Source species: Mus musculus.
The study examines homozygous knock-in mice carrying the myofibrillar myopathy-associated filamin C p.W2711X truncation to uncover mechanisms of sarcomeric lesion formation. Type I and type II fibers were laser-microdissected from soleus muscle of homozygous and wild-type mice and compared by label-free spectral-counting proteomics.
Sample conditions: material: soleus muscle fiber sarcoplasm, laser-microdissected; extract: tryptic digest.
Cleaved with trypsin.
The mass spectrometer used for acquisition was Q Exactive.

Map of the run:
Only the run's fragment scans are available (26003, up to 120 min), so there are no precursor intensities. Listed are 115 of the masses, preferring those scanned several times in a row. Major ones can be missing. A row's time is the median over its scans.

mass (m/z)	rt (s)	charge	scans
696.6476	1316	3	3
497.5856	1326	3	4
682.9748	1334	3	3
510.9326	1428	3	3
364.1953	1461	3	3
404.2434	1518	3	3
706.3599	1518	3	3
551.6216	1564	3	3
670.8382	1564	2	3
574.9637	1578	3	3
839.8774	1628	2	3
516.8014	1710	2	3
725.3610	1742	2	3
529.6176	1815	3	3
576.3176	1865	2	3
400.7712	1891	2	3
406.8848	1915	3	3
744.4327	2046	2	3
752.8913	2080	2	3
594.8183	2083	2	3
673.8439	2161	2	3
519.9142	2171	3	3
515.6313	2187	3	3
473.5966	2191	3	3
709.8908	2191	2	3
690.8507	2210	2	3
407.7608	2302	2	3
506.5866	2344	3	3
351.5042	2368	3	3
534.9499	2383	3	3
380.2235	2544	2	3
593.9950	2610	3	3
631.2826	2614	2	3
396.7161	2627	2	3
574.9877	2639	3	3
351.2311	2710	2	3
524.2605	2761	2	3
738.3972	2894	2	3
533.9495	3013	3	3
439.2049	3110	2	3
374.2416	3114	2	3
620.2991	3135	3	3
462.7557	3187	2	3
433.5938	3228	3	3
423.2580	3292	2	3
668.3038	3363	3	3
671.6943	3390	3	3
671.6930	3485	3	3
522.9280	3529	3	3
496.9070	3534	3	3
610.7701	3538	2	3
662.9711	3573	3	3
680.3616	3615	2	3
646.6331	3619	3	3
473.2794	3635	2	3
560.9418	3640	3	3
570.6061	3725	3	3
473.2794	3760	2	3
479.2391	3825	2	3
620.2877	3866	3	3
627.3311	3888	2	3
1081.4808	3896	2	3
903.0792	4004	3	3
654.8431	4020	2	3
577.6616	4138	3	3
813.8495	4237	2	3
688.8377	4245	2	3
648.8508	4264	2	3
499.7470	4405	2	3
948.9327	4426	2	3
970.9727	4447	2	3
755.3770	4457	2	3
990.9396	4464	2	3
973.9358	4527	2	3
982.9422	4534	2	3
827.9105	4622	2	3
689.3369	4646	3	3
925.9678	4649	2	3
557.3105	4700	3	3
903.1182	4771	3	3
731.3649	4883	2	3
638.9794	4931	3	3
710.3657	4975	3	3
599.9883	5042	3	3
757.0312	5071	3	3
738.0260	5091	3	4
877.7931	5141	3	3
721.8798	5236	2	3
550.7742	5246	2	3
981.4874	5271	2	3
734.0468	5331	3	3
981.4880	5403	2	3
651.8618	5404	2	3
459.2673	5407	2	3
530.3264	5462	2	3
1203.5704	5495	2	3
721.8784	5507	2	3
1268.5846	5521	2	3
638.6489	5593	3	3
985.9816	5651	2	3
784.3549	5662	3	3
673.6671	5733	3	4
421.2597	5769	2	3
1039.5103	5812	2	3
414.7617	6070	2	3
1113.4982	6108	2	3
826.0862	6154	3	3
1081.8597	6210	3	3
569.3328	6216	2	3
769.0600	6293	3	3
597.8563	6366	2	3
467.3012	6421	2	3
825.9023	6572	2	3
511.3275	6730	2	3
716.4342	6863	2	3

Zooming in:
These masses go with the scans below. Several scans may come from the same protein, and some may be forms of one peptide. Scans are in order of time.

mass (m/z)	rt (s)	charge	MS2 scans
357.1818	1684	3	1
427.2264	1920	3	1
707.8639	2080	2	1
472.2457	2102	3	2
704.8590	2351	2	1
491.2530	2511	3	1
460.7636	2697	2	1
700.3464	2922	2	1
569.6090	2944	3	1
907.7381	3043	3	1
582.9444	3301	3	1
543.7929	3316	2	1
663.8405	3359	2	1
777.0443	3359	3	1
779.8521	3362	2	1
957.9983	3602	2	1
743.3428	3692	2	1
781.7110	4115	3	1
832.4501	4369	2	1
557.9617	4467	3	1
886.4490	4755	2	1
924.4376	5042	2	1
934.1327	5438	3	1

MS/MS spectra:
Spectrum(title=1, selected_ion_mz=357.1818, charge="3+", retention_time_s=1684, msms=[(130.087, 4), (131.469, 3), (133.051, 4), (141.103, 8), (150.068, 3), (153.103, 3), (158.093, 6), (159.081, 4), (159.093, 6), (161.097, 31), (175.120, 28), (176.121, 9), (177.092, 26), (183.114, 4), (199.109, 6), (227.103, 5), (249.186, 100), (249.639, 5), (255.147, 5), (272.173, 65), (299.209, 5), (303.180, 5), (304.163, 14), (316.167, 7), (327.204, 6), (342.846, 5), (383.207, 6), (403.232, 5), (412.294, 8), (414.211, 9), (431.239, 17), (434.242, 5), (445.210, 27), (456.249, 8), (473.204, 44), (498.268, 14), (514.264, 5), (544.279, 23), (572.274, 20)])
Top candidate: none found

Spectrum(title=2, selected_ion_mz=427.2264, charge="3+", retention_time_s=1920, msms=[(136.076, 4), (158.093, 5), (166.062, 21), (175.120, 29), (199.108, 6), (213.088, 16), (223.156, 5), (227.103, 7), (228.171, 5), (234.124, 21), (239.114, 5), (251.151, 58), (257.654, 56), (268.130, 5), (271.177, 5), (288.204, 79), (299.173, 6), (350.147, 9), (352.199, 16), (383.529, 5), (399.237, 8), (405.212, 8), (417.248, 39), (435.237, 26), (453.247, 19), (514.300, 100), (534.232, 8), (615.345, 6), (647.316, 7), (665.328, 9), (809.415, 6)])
Top candidate: IHTTPDTPEIR 0.99
Marked peaks:
175.120 → y1
288.204 → y2
417.248 → y3
514.300 → y4
257.654 → y4^2+
615.345 → y5
251.151 → b2
352.199 → b3
453.247 → b4
665.328 → b6
158.093 → y1-NH3
271.177 → y2-NH3
399.237 → y3-H2O
299.173 → y5-H2O^2+
809.415 → y7-H2O
405.212 → y7-H2O^2+
435.237 → b4-H2O
647.316 → b6-H2O
223.156 → a2
199.108 → internal TP
213.088 → internal PD
227.103 → internal PE
239.114 → internal HT

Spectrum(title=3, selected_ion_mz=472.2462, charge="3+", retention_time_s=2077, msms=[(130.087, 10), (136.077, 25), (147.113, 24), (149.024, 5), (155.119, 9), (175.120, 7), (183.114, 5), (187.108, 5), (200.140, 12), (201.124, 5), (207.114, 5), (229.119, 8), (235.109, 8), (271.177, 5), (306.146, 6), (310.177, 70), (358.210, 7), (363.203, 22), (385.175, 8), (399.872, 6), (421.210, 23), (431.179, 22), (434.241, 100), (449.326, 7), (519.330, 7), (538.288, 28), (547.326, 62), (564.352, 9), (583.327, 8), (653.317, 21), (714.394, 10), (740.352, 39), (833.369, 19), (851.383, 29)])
Top candidate: KAYALQSDVEYK 0.99
Marked peaks:
147.113 → y1
310.177 → y2
538.288 → y4
653.317 → y5
740.352 → y6
200.140 → b2
363.203 → b3
434.241 → b4
547.326 → b5
130.087 → y1-NH3
421.210 → y3-H2O
851.383 → y7-NH3
183.114 → b2-NH3
519.330 → a5
201.124 → internal VE-CO
207.114 → internal AY-CO
229.119 → internal VE
235.109 → internal AY
306.146 → internal AYA
431.179 → internal SDVE
136.077 → immonium Y

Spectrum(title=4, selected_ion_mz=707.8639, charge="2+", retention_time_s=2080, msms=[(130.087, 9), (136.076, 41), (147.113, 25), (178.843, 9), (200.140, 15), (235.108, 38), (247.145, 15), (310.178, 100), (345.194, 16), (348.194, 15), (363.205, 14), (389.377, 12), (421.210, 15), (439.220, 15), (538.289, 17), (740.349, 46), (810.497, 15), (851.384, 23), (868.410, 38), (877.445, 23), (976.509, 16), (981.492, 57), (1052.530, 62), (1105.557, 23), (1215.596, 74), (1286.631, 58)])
Same neutral mass as scan 3, at another charge and at about the same time. The peaks in common include scan 3's b2, b3, y1, y2, y4 and y6.
Top candidate: KAYALQSDVEYK 0.99
Marked peaks:
147.113 → y1
310.178 → y2
439.220 → y3
538.289 → y4
740.349 → y6
868.410 → y7
981.492 → y8
1052.530 → y9
1215.596 → y10
1286.631 → y11
200.140 → b2
363.205 → b3
877.445 → b8
976.509 → b9
1105.557 → b10
130.087 → y1-NH3
421.210 → y3-H2O
851.384 → y7-NH3
345.194 → b3-H2O
235.108 → internal AY
348.194 → internal YAL
136.076 → immonium Y

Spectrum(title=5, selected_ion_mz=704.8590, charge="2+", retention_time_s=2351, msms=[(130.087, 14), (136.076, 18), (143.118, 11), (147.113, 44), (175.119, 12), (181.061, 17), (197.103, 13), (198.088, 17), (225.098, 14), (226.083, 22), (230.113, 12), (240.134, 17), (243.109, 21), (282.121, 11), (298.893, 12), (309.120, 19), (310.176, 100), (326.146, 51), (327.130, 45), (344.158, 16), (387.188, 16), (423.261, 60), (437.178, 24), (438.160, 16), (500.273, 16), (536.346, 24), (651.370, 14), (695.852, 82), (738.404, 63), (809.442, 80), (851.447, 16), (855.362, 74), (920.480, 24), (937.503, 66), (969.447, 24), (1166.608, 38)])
Top candidate: QNTQQASDILYK 0.99
Marked peaks:
147.113 → y1
310.176 → y2
423.261 → y3
536.346 → y4
651.370 → y5
738.404 → y6
809.442 → y7
937.503 → y8
1166.608 → y10
243.109 → b2
344.158 → b3
130.087 → y1-NH3
920.480 → y8-NH3
225.098 → b2-H2O
226.083 → b2-NH3
326.146 → b3-H2O
327.130 → b3-NH3
855.362 → b8-H2O
695.852 → p-H2O^2+
230.113 → internal TQ
387.188 → internal ASDI
136.076 → immonium Y

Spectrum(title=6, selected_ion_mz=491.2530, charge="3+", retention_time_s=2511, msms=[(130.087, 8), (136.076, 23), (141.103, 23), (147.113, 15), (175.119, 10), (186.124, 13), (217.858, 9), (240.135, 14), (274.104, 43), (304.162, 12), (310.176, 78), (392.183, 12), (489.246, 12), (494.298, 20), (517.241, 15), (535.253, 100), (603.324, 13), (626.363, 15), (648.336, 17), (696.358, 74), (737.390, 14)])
Top candidate: [Carbamidomethyl]-KAYDLQSDAIYK 0.85; something unlisted 0.15
Marked peaks:
147.113 → y1
310.176 → y2
494.298 → y4
696.358 → y6
186.124 → b1
535.253 → b4
648.336 → b5
130.087 → y1-NH3
240.135 → b2-NH3
517.241 → b4-H2O
274.104 → internal SDA
392.183 → internal YDL
136.076 → immonium Y

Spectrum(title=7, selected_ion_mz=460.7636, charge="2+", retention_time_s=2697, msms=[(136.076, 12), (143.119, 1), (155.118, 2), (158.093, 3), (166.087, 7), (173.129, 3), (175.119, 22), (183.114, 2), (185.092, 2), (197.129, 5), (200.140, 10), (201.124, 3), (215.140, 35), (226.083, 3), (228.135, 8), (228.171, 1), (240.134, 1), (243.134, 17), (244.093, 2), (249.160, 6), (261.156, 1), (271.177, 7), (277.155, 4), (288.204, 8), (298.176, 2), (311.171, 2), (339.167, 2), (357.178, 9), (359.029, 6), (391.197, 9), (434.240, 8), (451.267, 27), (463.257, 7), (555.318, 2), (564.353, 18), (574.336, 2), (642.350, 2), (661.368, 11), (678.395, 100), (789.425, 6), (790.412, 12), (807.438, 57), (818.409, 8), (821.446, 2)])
Top candidate: IENIYLR 0.99
Marked peaks:
175.119 → y1
288.204 → y2
451.267 → y3
564.353 → y4
678.395 → y5
807.438 → y6
243.134 → b2
357.178 → b3
158.093 → y1-NH3
271.177 → y2-NH3
434.240 → y3-NH3
661.368 → y5-NH3
789.425 → y6-H2O
790.412 → y6-NH3
339.167 → b3-H2O
215.140 → a2
200.140 → internal NI-CO
226.083 → internal EN-H2O
228.135 → internal NI
244.093 → internal EN
249.160 → internal IY-CO
277.155 → internal IY
391.197 → internal NIY
136.076 → immonium Y

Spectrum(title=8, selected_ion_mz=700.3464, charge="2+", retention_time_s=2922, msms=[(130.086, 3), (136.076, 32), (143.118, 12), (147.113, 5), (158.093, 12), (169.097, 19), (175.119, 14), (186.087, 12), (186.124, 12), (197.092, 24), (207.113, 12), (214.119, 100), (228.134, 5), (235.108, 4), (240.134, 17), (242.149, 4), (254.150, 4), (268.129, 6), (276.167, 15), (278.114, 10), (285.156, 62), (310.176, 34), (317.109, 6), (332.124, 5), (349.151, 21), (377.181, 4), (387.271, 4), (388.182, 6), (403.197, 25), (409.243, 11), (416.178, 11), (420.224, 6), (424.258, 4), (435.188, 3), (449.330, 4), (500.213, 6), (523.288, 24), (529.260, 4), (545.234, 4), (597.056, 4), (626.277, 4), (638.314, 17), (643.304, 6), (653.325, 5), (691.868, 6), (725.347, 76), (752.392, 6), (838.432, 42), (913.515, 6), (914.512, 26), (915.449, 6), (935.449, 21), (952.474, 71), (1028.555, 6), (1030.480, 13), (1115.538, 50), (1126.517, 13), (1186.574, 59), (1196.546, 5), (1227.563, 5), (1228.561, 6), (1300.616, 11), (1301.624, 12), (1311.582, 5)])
Top candidate: VNAYNLSDNVYK 0.99
Marked peaks:
147.113 → y1
310.176 → y2
409.243 → y3
523.288 → y4
638.314 → y5
725.347 → y6
838.432 → y7
952.474 → y8
1115.538 → y9
1186.574 → y10
1300.616 → y11
214.119 → b2
285.156 → b3
130.086 → y1-NH3
935.449 → y8-NH3
197.092 → b2-NH3
268.129 → b3-NH3
545.234 → b5-NH3
186.124 → a2
158.093 → internal NA-CO
186.087 → internal NA
207.113 → internal AY-CO
228.134 → internal NL
235.108 → internal AY
278.114 → internal YN
317.109 → internal SDN
349.151 → internal NAY
377.181 → internal NVY
416.178 → internal SDNV
136.076 → immonium Y
1301.624 → y11 isotope

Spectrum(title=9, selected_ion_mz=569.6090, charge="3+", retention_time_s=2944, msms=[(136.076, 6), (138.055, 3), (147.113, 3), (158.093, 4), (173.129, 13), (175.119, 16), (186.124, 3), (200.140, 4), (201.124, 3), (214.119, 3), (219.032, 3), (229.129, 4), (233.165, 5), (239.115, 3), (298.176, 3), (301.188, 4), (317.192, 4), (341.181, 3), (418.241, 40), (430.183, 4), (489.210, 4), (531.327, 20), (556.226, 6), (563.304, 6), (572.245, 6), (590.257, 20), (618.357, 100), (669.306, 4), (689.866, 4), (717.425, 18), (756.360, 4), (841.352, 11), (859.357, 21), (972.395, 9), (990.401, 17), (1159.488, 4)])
Top candidate: TSYHTPGDMVSITAAR 0.99
Marked peaks:
175.119 → y1
317.192 → y3
418.241 → y4
531.327 → y5
618.357 → y6
717.425 → y7
489.210 → b4
590.257 → b5
859.357 → b8
430.183 → b8^2+
990.401 → b9
158.093 → y1-NH3
229.129 → y2-NH3
572.245 → b5-H2O
669.306 → b6-H2O
841.352 → b8-H2O
972.395 → b9-H2O
173.129 → internal SI-CO
201.124 → internal SI
239.115 → internal HT
136.076 → immonium Y

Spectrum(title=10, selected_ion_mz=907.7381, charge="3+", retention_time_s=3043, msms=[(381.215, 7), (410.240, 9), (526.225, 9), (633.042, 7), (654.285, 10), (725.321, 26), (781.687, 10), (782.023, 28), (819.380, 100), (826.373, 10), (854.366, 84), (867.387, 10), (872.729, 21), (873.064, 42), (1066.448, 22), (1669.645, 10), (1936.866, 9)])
Top candidate: unidentified

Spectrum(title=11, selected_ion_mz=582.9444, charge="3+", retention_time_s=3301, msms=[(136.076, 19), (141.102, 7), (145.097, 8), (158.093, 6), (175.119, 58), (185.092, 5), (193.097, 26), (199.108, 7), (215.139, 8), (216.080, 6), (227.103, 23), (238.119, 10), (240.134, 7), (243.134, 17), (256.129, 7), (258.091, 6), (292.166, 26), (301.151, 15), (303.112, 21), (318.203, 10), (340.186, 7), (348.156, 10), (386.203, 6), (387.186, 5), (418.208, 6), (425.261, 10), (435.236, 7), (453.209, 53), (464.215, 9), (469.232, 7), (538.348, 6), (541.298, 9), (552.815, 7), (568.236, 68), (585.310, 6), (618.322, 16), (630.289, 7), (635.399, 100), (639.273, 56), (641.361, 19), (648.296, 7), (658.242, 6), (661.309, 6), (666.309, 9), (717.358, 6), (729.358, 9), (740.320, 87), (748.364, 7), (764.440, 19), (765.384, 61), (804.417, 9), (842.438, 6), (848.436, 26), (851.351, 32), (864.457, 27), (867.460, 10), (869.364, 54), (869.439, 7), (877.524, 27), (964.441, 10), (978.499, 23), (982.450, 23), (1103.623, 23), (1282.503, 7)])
Top candidate: [Carbamidomethyl]-DKYTTVLETADYDR 0.65; DK[Carbamidomethyl]YTTVLETADYDR 0.05; something unlisted 0.30
Marked peaks under the best match:
175.119 → y1
453.209 → y3
568.236 → y4
639.273 → y5
740.320 → y6
869.364 → y7
982.450 → y8
301.151 → b2
464.215 → b3
666.309 → b5
765.384 → b6
158.093 → y1-NH3
851.351 → y7-H2O
964.441 → y8-H2O
648.296 → b5-H2O
215.139 → internal LE-CO
243.134 → internal LE
292.166 → internal KY
136.076 → immonium Y

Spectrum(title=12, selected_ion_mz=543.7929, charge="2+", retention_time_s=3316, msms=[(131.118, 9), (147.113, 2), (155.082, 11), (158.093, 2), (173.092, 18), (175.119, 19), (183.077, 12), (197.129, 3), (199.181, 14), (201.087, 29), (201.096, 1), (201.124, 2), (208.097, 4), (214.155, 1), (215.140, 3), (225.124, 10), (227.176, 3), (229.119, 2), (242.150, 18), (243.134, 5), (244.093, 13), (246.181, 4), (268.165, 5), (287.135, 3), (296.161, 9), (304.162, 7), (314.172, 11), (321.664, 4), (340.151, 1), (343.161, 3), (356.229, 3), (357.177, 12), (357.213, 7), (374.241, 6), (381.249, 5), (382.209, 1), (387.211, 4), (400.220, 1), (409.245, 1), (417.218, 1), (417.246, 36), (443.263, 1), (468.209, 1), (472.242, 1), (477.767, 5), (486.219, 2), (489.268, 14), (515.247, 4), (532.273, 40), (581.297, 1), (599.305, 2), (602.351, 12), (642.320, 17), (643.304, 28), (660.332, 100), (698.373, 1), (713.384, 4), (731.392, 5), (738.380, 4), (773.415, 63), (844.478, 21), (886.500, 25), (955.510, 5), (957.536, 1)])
Top candidate: EALIQDLER 0.99
Marked peaks:
175.119 → y1
304.162 → y2
417.246 → y3
532.273 → y4
660.332 → y5
773.415 → y6
387.211 → y6^2+
886.500 → y7
957.536 → y8
201.087 → b2
314.172 → b3
158.093 → y1-NH3
287.135 → y2-NH3
400.220 → y3-NH3
515.247 → y4-NH3
642.320 → y5-H2O
643.304 → y5-NH3
321.664 → y5-H2O^2+
183.077 → b2-H2O
296.161 → b3-H2O
409.245 → b4-H2O
173.092 → a2
199.181 → internal LI-CO
201.124 → internal DL-CO
214.155 → internal IQ-CO
215.140 → internal LE-CO
225.124 → internal LE-H2O
227.176 → internal LI
229.119 → internal DL
242.150 → internal IQ
243.134 → internal LE
244.093 → internal QD
357.177 → internal IQD
486.219 → internal QDLE

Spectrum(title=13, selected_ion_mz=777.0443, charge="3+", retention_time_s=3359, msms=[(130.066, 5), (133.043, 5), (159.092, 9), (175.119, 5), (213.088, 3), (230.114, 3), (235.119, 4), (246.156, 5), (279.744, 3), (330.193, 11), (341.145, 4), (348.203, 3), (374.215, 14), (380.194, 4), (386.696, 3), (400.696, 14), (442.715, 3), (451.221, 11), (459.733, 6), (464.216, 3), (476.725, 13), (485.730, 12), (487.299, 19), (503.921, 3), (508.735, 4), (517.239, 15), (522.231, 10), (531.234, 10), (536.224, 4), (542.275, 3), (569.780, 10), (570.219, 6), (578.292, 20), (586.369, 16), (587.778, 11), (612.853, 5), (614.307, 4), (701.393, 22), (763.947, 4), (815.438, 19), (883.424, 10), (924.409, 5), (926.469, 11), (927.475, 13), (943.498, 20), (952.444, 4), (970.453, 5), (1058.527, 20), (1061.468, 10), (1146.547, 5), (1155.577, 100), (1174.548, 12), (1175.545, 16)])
Top candidate: HPLHEWTC[Carbamidomethyl]LPDQNDVIQAR 0.99
Marked peaks:
175.119 → y1
246.156 → y2
374.215 → y3
487.299 → y4
586.369 → y5
701.393 → y6
815.438 → y7
943.498 → y8
1058.527 → y9
1155.577 → y10
578.292 → y10^2+
235.119 → b2
348.203 → b3
614.307 → b5
400.696 → b6^2+
451.221 → b7^2+
1061.468 → b8
531.234 → b8^2+
1174.548 → b9
587.778 → b9^2+
926.469 → y8-NH3
569.780 → y10-NH3^2+
330.193 → b3-H2O
883.424 → b7-H2O
522.231 → b8-H2O^2+
1146.547 → a9
213.088 → internal PD
341.145 → internal PDQ
380.194 → internal LHE
570.219 → internal PDQND
133.043 → immonium C(cam)
159.092 → immonium W
927.475 → y8-NH3 isotope
1175.545 → b9 isotope

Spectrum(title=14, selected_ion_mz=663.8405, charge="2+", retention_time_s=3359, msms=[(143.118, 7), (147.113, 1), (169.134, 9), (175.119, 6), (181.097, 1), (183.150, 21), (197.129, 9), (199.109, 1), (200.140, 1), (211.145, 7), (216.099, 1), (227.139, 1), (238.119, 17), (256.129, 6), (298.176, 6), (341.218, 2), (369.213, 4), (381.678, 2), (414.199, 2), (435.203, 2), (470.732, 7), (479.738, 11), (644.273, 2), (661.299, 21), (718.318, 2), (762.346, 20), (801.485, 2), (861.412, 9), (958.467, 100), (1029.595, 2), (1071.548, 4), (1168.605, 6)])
Top candidate: GTPLPVTPEMER 0.99
Marked peaks:
175.119 → y1
435.203 → y3
661.299 → y5
762.346 → y6
381.678 → y6^2+
861.412 → y7
958.467 → y8
479.738 → y8^2+
1071.548 → y9
1168.605 → y10
256.129 → b3
369.213 → b4
644.273 → y5-NH3
470.732 → y8-H2O^2+
238.119 → b3-H2O
341.218 → a4
169.134 → internal PV-CO
181.097 → internal TP-H2O
183.150 → internal PL-CO
197.129 → internal PV
199.109 → internal TP
211.145 → internal PL
298.176 → internal PVT

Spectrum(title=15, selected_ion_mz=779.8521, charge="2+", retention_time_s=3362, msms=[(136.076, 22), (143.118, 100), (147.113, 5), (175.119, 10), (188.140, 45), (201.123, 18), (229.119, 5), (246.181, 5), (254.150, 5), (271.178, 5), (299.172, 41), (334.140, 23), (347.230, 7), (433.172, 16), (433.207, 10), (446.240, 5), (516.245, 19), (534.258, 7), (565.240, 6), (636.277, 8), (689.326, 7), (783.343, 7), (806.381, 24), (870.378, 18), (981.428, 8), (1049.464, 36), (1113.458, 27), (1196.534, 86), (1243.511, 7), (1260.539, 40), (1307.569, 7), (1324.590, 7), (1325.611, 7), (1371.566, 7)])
Top candidate: [Carbamidomethyl]-IQFNESFAEM[Oxidation]NR 0.70; something unlisted 0.30
Marked peaks:
175.119 → y1
565.240 → y4
636.277 → y5
783.343 → y6
870.378 → y7
1113.458 → y9
1260.539 → y10
299.172 → b2
446.240 → b3
689.326 → b5
806.381 → y7-CH4SO
1049.464 → y9-CH4SO
1196.534 → y10-CH4SO
1243.511 → y10-NH3
1324.590 → y11-CH4SO
1371.566 → y11-NH3
143.118 → a1
271.178 → a2

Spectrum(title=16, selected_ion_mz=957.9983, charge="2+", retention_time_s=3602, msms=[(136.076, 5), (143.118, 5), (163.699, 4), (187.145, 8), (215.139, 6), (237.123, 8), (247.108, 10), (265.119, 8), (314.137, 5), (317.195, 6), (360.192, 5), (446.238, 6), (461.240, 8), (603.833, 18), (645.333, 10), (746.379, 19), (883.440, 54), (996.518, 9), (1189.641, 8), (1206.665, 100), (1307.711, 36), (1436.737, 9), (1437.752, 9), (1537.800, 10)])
Top candidate: YTLTETPLLHTAQEAAR 0.99
Marked peaks:
317.195 → y3
446.238 → y4
645.333 → y6
746.379 → y7
883.440 → y8
996.518 → y9
1206.665 → y11
603.833 → y11^2+
1307.711 → y12
1436.737 → y13
1537.800 → y14
265.119 → b2
1189.641 → y11-NH3
247.108 → b2-H2O
360.192 → b3-H2O
461.240 → b4-H2O
237.123 → a2
187.145 → internal TL-CO
215.139 → internal TL
136.076 → immonium Y
1437.752 → y13 isotope

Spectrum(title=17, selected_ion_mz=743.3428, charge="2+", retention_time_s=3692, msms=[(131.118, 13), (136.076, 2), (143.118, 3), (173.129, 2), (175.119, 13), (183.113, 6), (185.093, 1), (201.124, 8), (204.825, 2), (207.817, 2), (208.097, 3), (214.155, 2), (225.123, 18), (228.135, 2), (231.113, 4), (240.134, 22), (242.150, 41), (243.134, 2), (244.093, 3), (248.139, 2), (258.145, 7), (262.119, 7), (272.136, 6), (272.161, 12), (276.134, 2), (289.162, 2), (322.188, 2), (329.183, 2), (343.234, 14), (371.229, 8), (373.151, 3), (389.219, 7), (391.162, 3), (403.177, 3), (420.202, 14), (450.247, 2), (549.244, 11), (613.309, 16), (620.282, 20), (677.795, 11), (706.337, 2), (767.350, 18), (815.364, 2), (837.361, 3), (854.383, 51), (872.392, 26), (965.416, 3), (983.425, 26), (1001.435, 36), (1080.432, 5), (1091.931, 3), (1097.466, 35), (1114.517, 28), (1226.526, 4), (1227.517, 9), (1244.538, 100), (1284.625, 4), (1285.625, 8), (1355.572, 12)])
Top candidate: IQFNESFAEMNR 0.99
Marked peaks:
175.119 → y1
289.162 → y2
420.202 → y3
549.244 → y4
620.282 → y5
767.350 → y6
854.383 → y7
983.425 → y8
1097.466 → y9
1244.538 → y10
242.150 → b2
389.219 → b3
272.136 → y2-NH3
403.177 → y3-NH3
837.361 → y7-NH3
965.416 → y8-H2O
1080.432 → y9-NH3
1226.526 → y10-H2O
1227.517 → y10-NH3
1355.572 → y11-NH3
677.795 → y11-H2O^2+
225.123 → b2-NH3
214.155 → a2
244.093 → internal NE
248.139 → internal QF-CO
262.119 → internal FN
276.134 → internal QF
373.151 → internal FNE-H2O
391.162 → internal FNE
Another precursor seems to contribute: VTGLIEGSDYQFR, 2+, precursor 742.87. Ions: b2 201.124, b3 258.145, y2 322.188, b4 371.229, y3 450.247, y4 613.309, y6 815.364, y7 872.392, y8 1001.435, y9 1114.517, y11 1284.625

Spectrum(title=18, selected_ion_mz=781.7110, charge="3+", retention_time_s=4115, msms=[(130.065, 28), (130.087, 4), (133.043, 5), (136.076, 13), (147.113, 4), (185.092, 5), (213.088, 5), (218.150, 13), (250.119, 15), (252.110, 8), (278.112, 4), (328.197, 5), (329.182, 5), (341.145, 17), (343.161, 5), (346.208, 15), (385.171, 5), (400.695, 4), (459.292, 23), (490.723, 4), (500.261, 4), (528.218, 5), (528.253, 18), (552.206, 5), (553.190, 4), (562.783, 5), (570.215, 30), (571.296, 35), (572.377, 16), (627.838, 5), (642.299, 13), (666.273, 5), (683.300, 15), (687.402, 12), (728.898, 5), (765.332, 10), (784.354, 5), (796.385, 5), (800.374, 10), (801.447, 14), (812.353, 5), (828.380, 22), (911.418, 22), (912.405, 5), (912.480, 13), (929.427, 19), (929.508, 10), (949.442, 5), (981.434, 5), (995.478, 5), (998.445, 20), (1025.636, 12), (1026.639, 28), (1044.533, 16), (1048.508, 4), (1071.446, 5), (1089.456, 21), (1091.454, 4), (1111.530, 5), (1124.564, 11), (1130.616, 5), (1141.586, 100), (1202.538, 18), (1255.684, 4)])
Top candidate: NYLHNWTC[Carbamidomethyl]LPDQNDIIQAK 0.99
Marked peaks:
147.113 → y1
218.150 → y2
346.208 → y3
459.292 → y4
572.377 → y5
687.402 → y6
801.447 → y7
929.508 → y8
1044.533 → y9
1141.586 → y10
571.296 → y10^2+
627.838 → y11^2+
278.112 → b2
528.253 → b4
642.299 → b5
828.380 → b6
929.427 → b7
1089.456 → b8
1202.538 → b9
130.087 → y1-NH3
328.197 → y3-H2O
329.182 → y3-NH3
912.480 → y8-NH3
1124.564 → y10-NH3
562.783 → y10-NH3^2+
911.418 → b7-H2O
912.405 → b7-NH3
1071.446 → b8-H2O
250.119 → a2
500.261 → a4
185.092 → internal PD-CO
213.088 → internal PD
252.110 → internal HN
341.145 → internal PDQ
343.161 → internal NDI
570.215 → internal PDQND
683.300 → internal PDQNDI
133.043 → immonium C(cam)
136.076 → immonium Y

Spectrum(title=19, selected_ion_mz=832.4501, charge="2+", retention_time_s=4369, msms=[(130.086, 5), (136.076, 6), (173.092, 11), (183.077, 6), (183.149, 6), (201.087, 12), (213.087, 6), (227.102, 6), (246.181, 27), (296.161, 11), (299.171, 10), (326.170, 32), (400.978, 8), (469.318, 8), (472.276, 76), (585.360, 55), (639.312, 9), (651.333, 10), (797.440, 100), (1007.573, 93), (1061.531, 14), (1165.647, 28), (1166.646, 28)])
Top candidate: EAIGQGTPIPDLPEVK 0.90
Marked peaks:
246.181 → y2
472.276 → y4
585.360 → y5
797.440 → y7
1007.573 → y9
1165.647 → y11
201.087 → b2
130.086 → y1-NH3
183.077 → b2-H2O
296.161 → b3-H2O
639.312 → b7-H2O
1061.531 → b11-H2O
173.092 → a2
213.087 → internal PD
227.102 → internal PE
299.171 → internal IGQ
326.170 → internal IPD
651.333 → internal PDLPEV
1166.646 → y11 isotope

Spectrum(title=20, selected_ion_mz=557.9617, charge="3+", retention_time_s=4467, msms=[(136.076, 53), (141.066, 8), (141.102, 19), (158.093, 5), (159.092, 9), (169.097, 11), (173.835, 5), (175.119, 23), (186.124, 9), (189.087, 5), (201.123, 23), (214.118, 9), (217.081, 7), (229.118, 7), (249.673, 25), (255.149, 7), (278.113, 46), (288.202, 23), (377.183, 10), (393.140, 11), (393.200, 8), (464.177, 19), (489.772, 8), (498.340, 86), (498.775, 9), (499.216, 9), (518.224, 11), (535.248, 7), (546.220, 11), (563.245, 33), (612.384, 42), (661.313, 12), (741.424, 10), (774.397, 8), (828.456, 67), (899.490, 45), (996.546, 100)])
Top candidate: ADYNVLPASENPLLR 0.99
Marked peaks:
175.119 → y1
288.202 → y2
498.340 → y4
249.673 → y4^2+
612.384 → y5
741.424 → y6
828.456 → y7
899.490 → y8
996.546 → y9
498.775 → y9^2+
464.177 → b4
563.245 → b5
158.093 → y1-NH3
489.772 → y9-H2O^2+
546.220 → b5-NH3
535.248 → a5
141.102 → internal PA-CO
169.097 → internal PA
186.124 → internal NV-CO
189.087 → internal SE-CO
214.118 → internal NV
217.081 → internal SE
278.113 → internal YN
377.183 → internal YNV
393.140 → internal DYN
499.216 → internal PASEN
136.076 → immonium Y

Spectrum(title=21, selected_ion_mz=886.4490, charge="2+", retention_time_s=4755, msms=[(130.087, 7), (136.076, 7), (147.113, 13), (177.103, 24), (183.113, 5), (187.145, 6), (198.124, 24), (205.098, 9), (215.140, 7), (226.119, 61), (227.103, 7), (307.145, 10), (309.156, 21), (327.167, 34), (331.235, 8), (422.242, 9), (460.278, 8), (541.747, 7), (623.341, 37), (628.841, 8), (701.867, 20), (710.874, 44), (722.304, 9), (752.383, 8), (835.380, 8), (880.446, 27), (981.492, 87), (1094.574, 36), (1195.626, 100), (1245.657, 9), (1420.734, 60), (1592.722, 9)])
Top candidate: GFFPQTITQEYEAIK 0.99
Marked peaks:
147.113 → y1
331.235 → y3
460.278 → y4
623.341 → y5
752.383 → y6
880.446 → y7
981.492 → y8
1094.574 → y9
1195.626 → y10
1420.734 → y12
710.874 → y12^2+
205.098 → b2
130.087 → y1-NH3
701.867 → y12-H2O^2+
177.103 → a2
187.145 → internal TI-CO
198.124 → internal PQ-CO
215.140 → internal TI
226.119 → internal PQ
309.156 → internal PQT-H2O
327.167 → internal PQT
136.076 → immonium Y

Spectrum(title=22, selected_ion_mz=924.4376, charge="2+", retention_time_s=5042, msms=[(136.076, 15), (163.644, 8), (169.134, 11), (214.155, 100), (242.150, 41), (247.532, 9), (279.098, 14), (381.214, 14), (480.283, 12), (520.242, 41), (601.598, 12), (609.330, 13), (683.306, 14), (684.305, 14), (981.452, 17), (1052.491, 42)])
Top candidate: [Carbamidomethyl]-AIYDYIAADADEVSFK 0.75; something unlisted 0.25
Marked peaks:
381.214 → y3
480.283 → y4
609.330 → y5
981.452 → y9
1052.491 → y10
242.150 → b2
520.242 → b4
683.306 → b5
214.155 → a2
279.098 → internal YD
136.076 → immonium Y

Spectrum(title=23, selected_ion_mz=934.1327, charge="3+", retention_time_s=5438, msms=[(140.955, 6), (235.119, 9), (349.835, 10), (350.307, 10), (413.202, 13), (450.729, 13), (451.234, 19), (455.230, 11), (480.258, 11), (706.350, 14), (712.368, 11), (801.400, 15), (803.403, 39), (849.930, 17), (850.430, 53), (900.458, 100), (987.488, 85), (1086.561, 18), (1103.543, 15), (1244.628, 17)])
Top candidate: SVTSPISDFPAPPPYSAVSPPPEAFSR 0.90
Marked peaks:
480.258 → y4
706.350 → y6
803.403 → y7
900.458 → y8
450.729 → y8^2+
987.488 → y9
1086.561 → y10
1244.628 → y12
801.400 → y15^2+
849.930 → y16^2+
413.202 → internal PISD
455.230 → internal PPPY

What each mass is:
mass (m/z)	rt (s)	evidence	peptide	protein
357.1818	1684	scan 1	unlabelled	-
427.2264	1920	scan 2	IHTTPDTPEIR	Neb
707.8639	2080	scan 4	KAYALQSDVEYK	Neb
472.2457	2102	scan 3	KAYALQSDVEYK	Neb
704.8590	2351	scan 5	QNTQQASDILYK	Neb
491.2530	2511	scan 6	[Carbamidomethyl]-KAYDLQSDAIYK	Neb
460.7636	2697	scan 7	IENIYLR	Acsl1 (or a close relative)
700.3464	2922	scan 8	VNAYNLSDNVYK	Neb
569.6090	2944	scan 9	TSYHTPGDMVSITAAR	Neb
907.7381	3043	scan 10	unlabelled	-
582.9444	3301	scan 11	[Carbamidomethyl]-DKYTTVLETADYDR (uncertain)	Neb, if the peptide is right
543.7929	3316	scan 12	EALIQDLER	Myot
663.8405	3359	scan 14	GTPLPVTPEMER	Neb
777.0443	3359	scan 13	HPLHEWTC[Carbamidomethyl]LPDQNDVIQAR	Neb
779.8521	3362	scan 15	[Carbamidomethyl]-IQFNESFAEM[Oxidation]NR (uncertain)	Cox4i1, if the peptide is right
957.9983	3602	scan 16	YTLTETPLLHTAQEAAR	Neb
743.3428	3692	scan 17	IQFNESFAEMNR	Cox4i1
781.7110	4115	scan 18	NYLHNWTC[Carbamidomethyl]LPDQNDIIQAK	Neb
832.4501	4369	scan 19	EAIGQGTPIPDLPEVK	Neb
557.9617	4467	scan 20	ADYNVLPASENPLLR	Neb
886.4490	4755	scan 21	GFFPQTITQEYEAIK	Neb
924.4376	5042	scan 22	[Carbamidomethyl]-AIYDYIAADADEVSFK (uncertain)	Neb, if the peptide is right
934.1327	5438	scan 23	SVTSPISDFPAPPPYSAVSPPPEAFSR	Synpo2

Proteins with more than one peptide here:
- Scans 2, 3, 4, 5, 6, 8, 9, 13, 14, 16, 18, 19, 20 and 21: 13 peptides of Nebulin (Neb, A0A571BF58). These scans cover residues 354-368, 464-478, 546-557, 933-944, 1246-1257, 1374-1389, 3593-3611, 4079-4097, 4584-4595, 4915-4931, 5756-5766, 6946-6961 and 7044-7055 of its 7523 residues. Scans 11 and 22 may belong here too.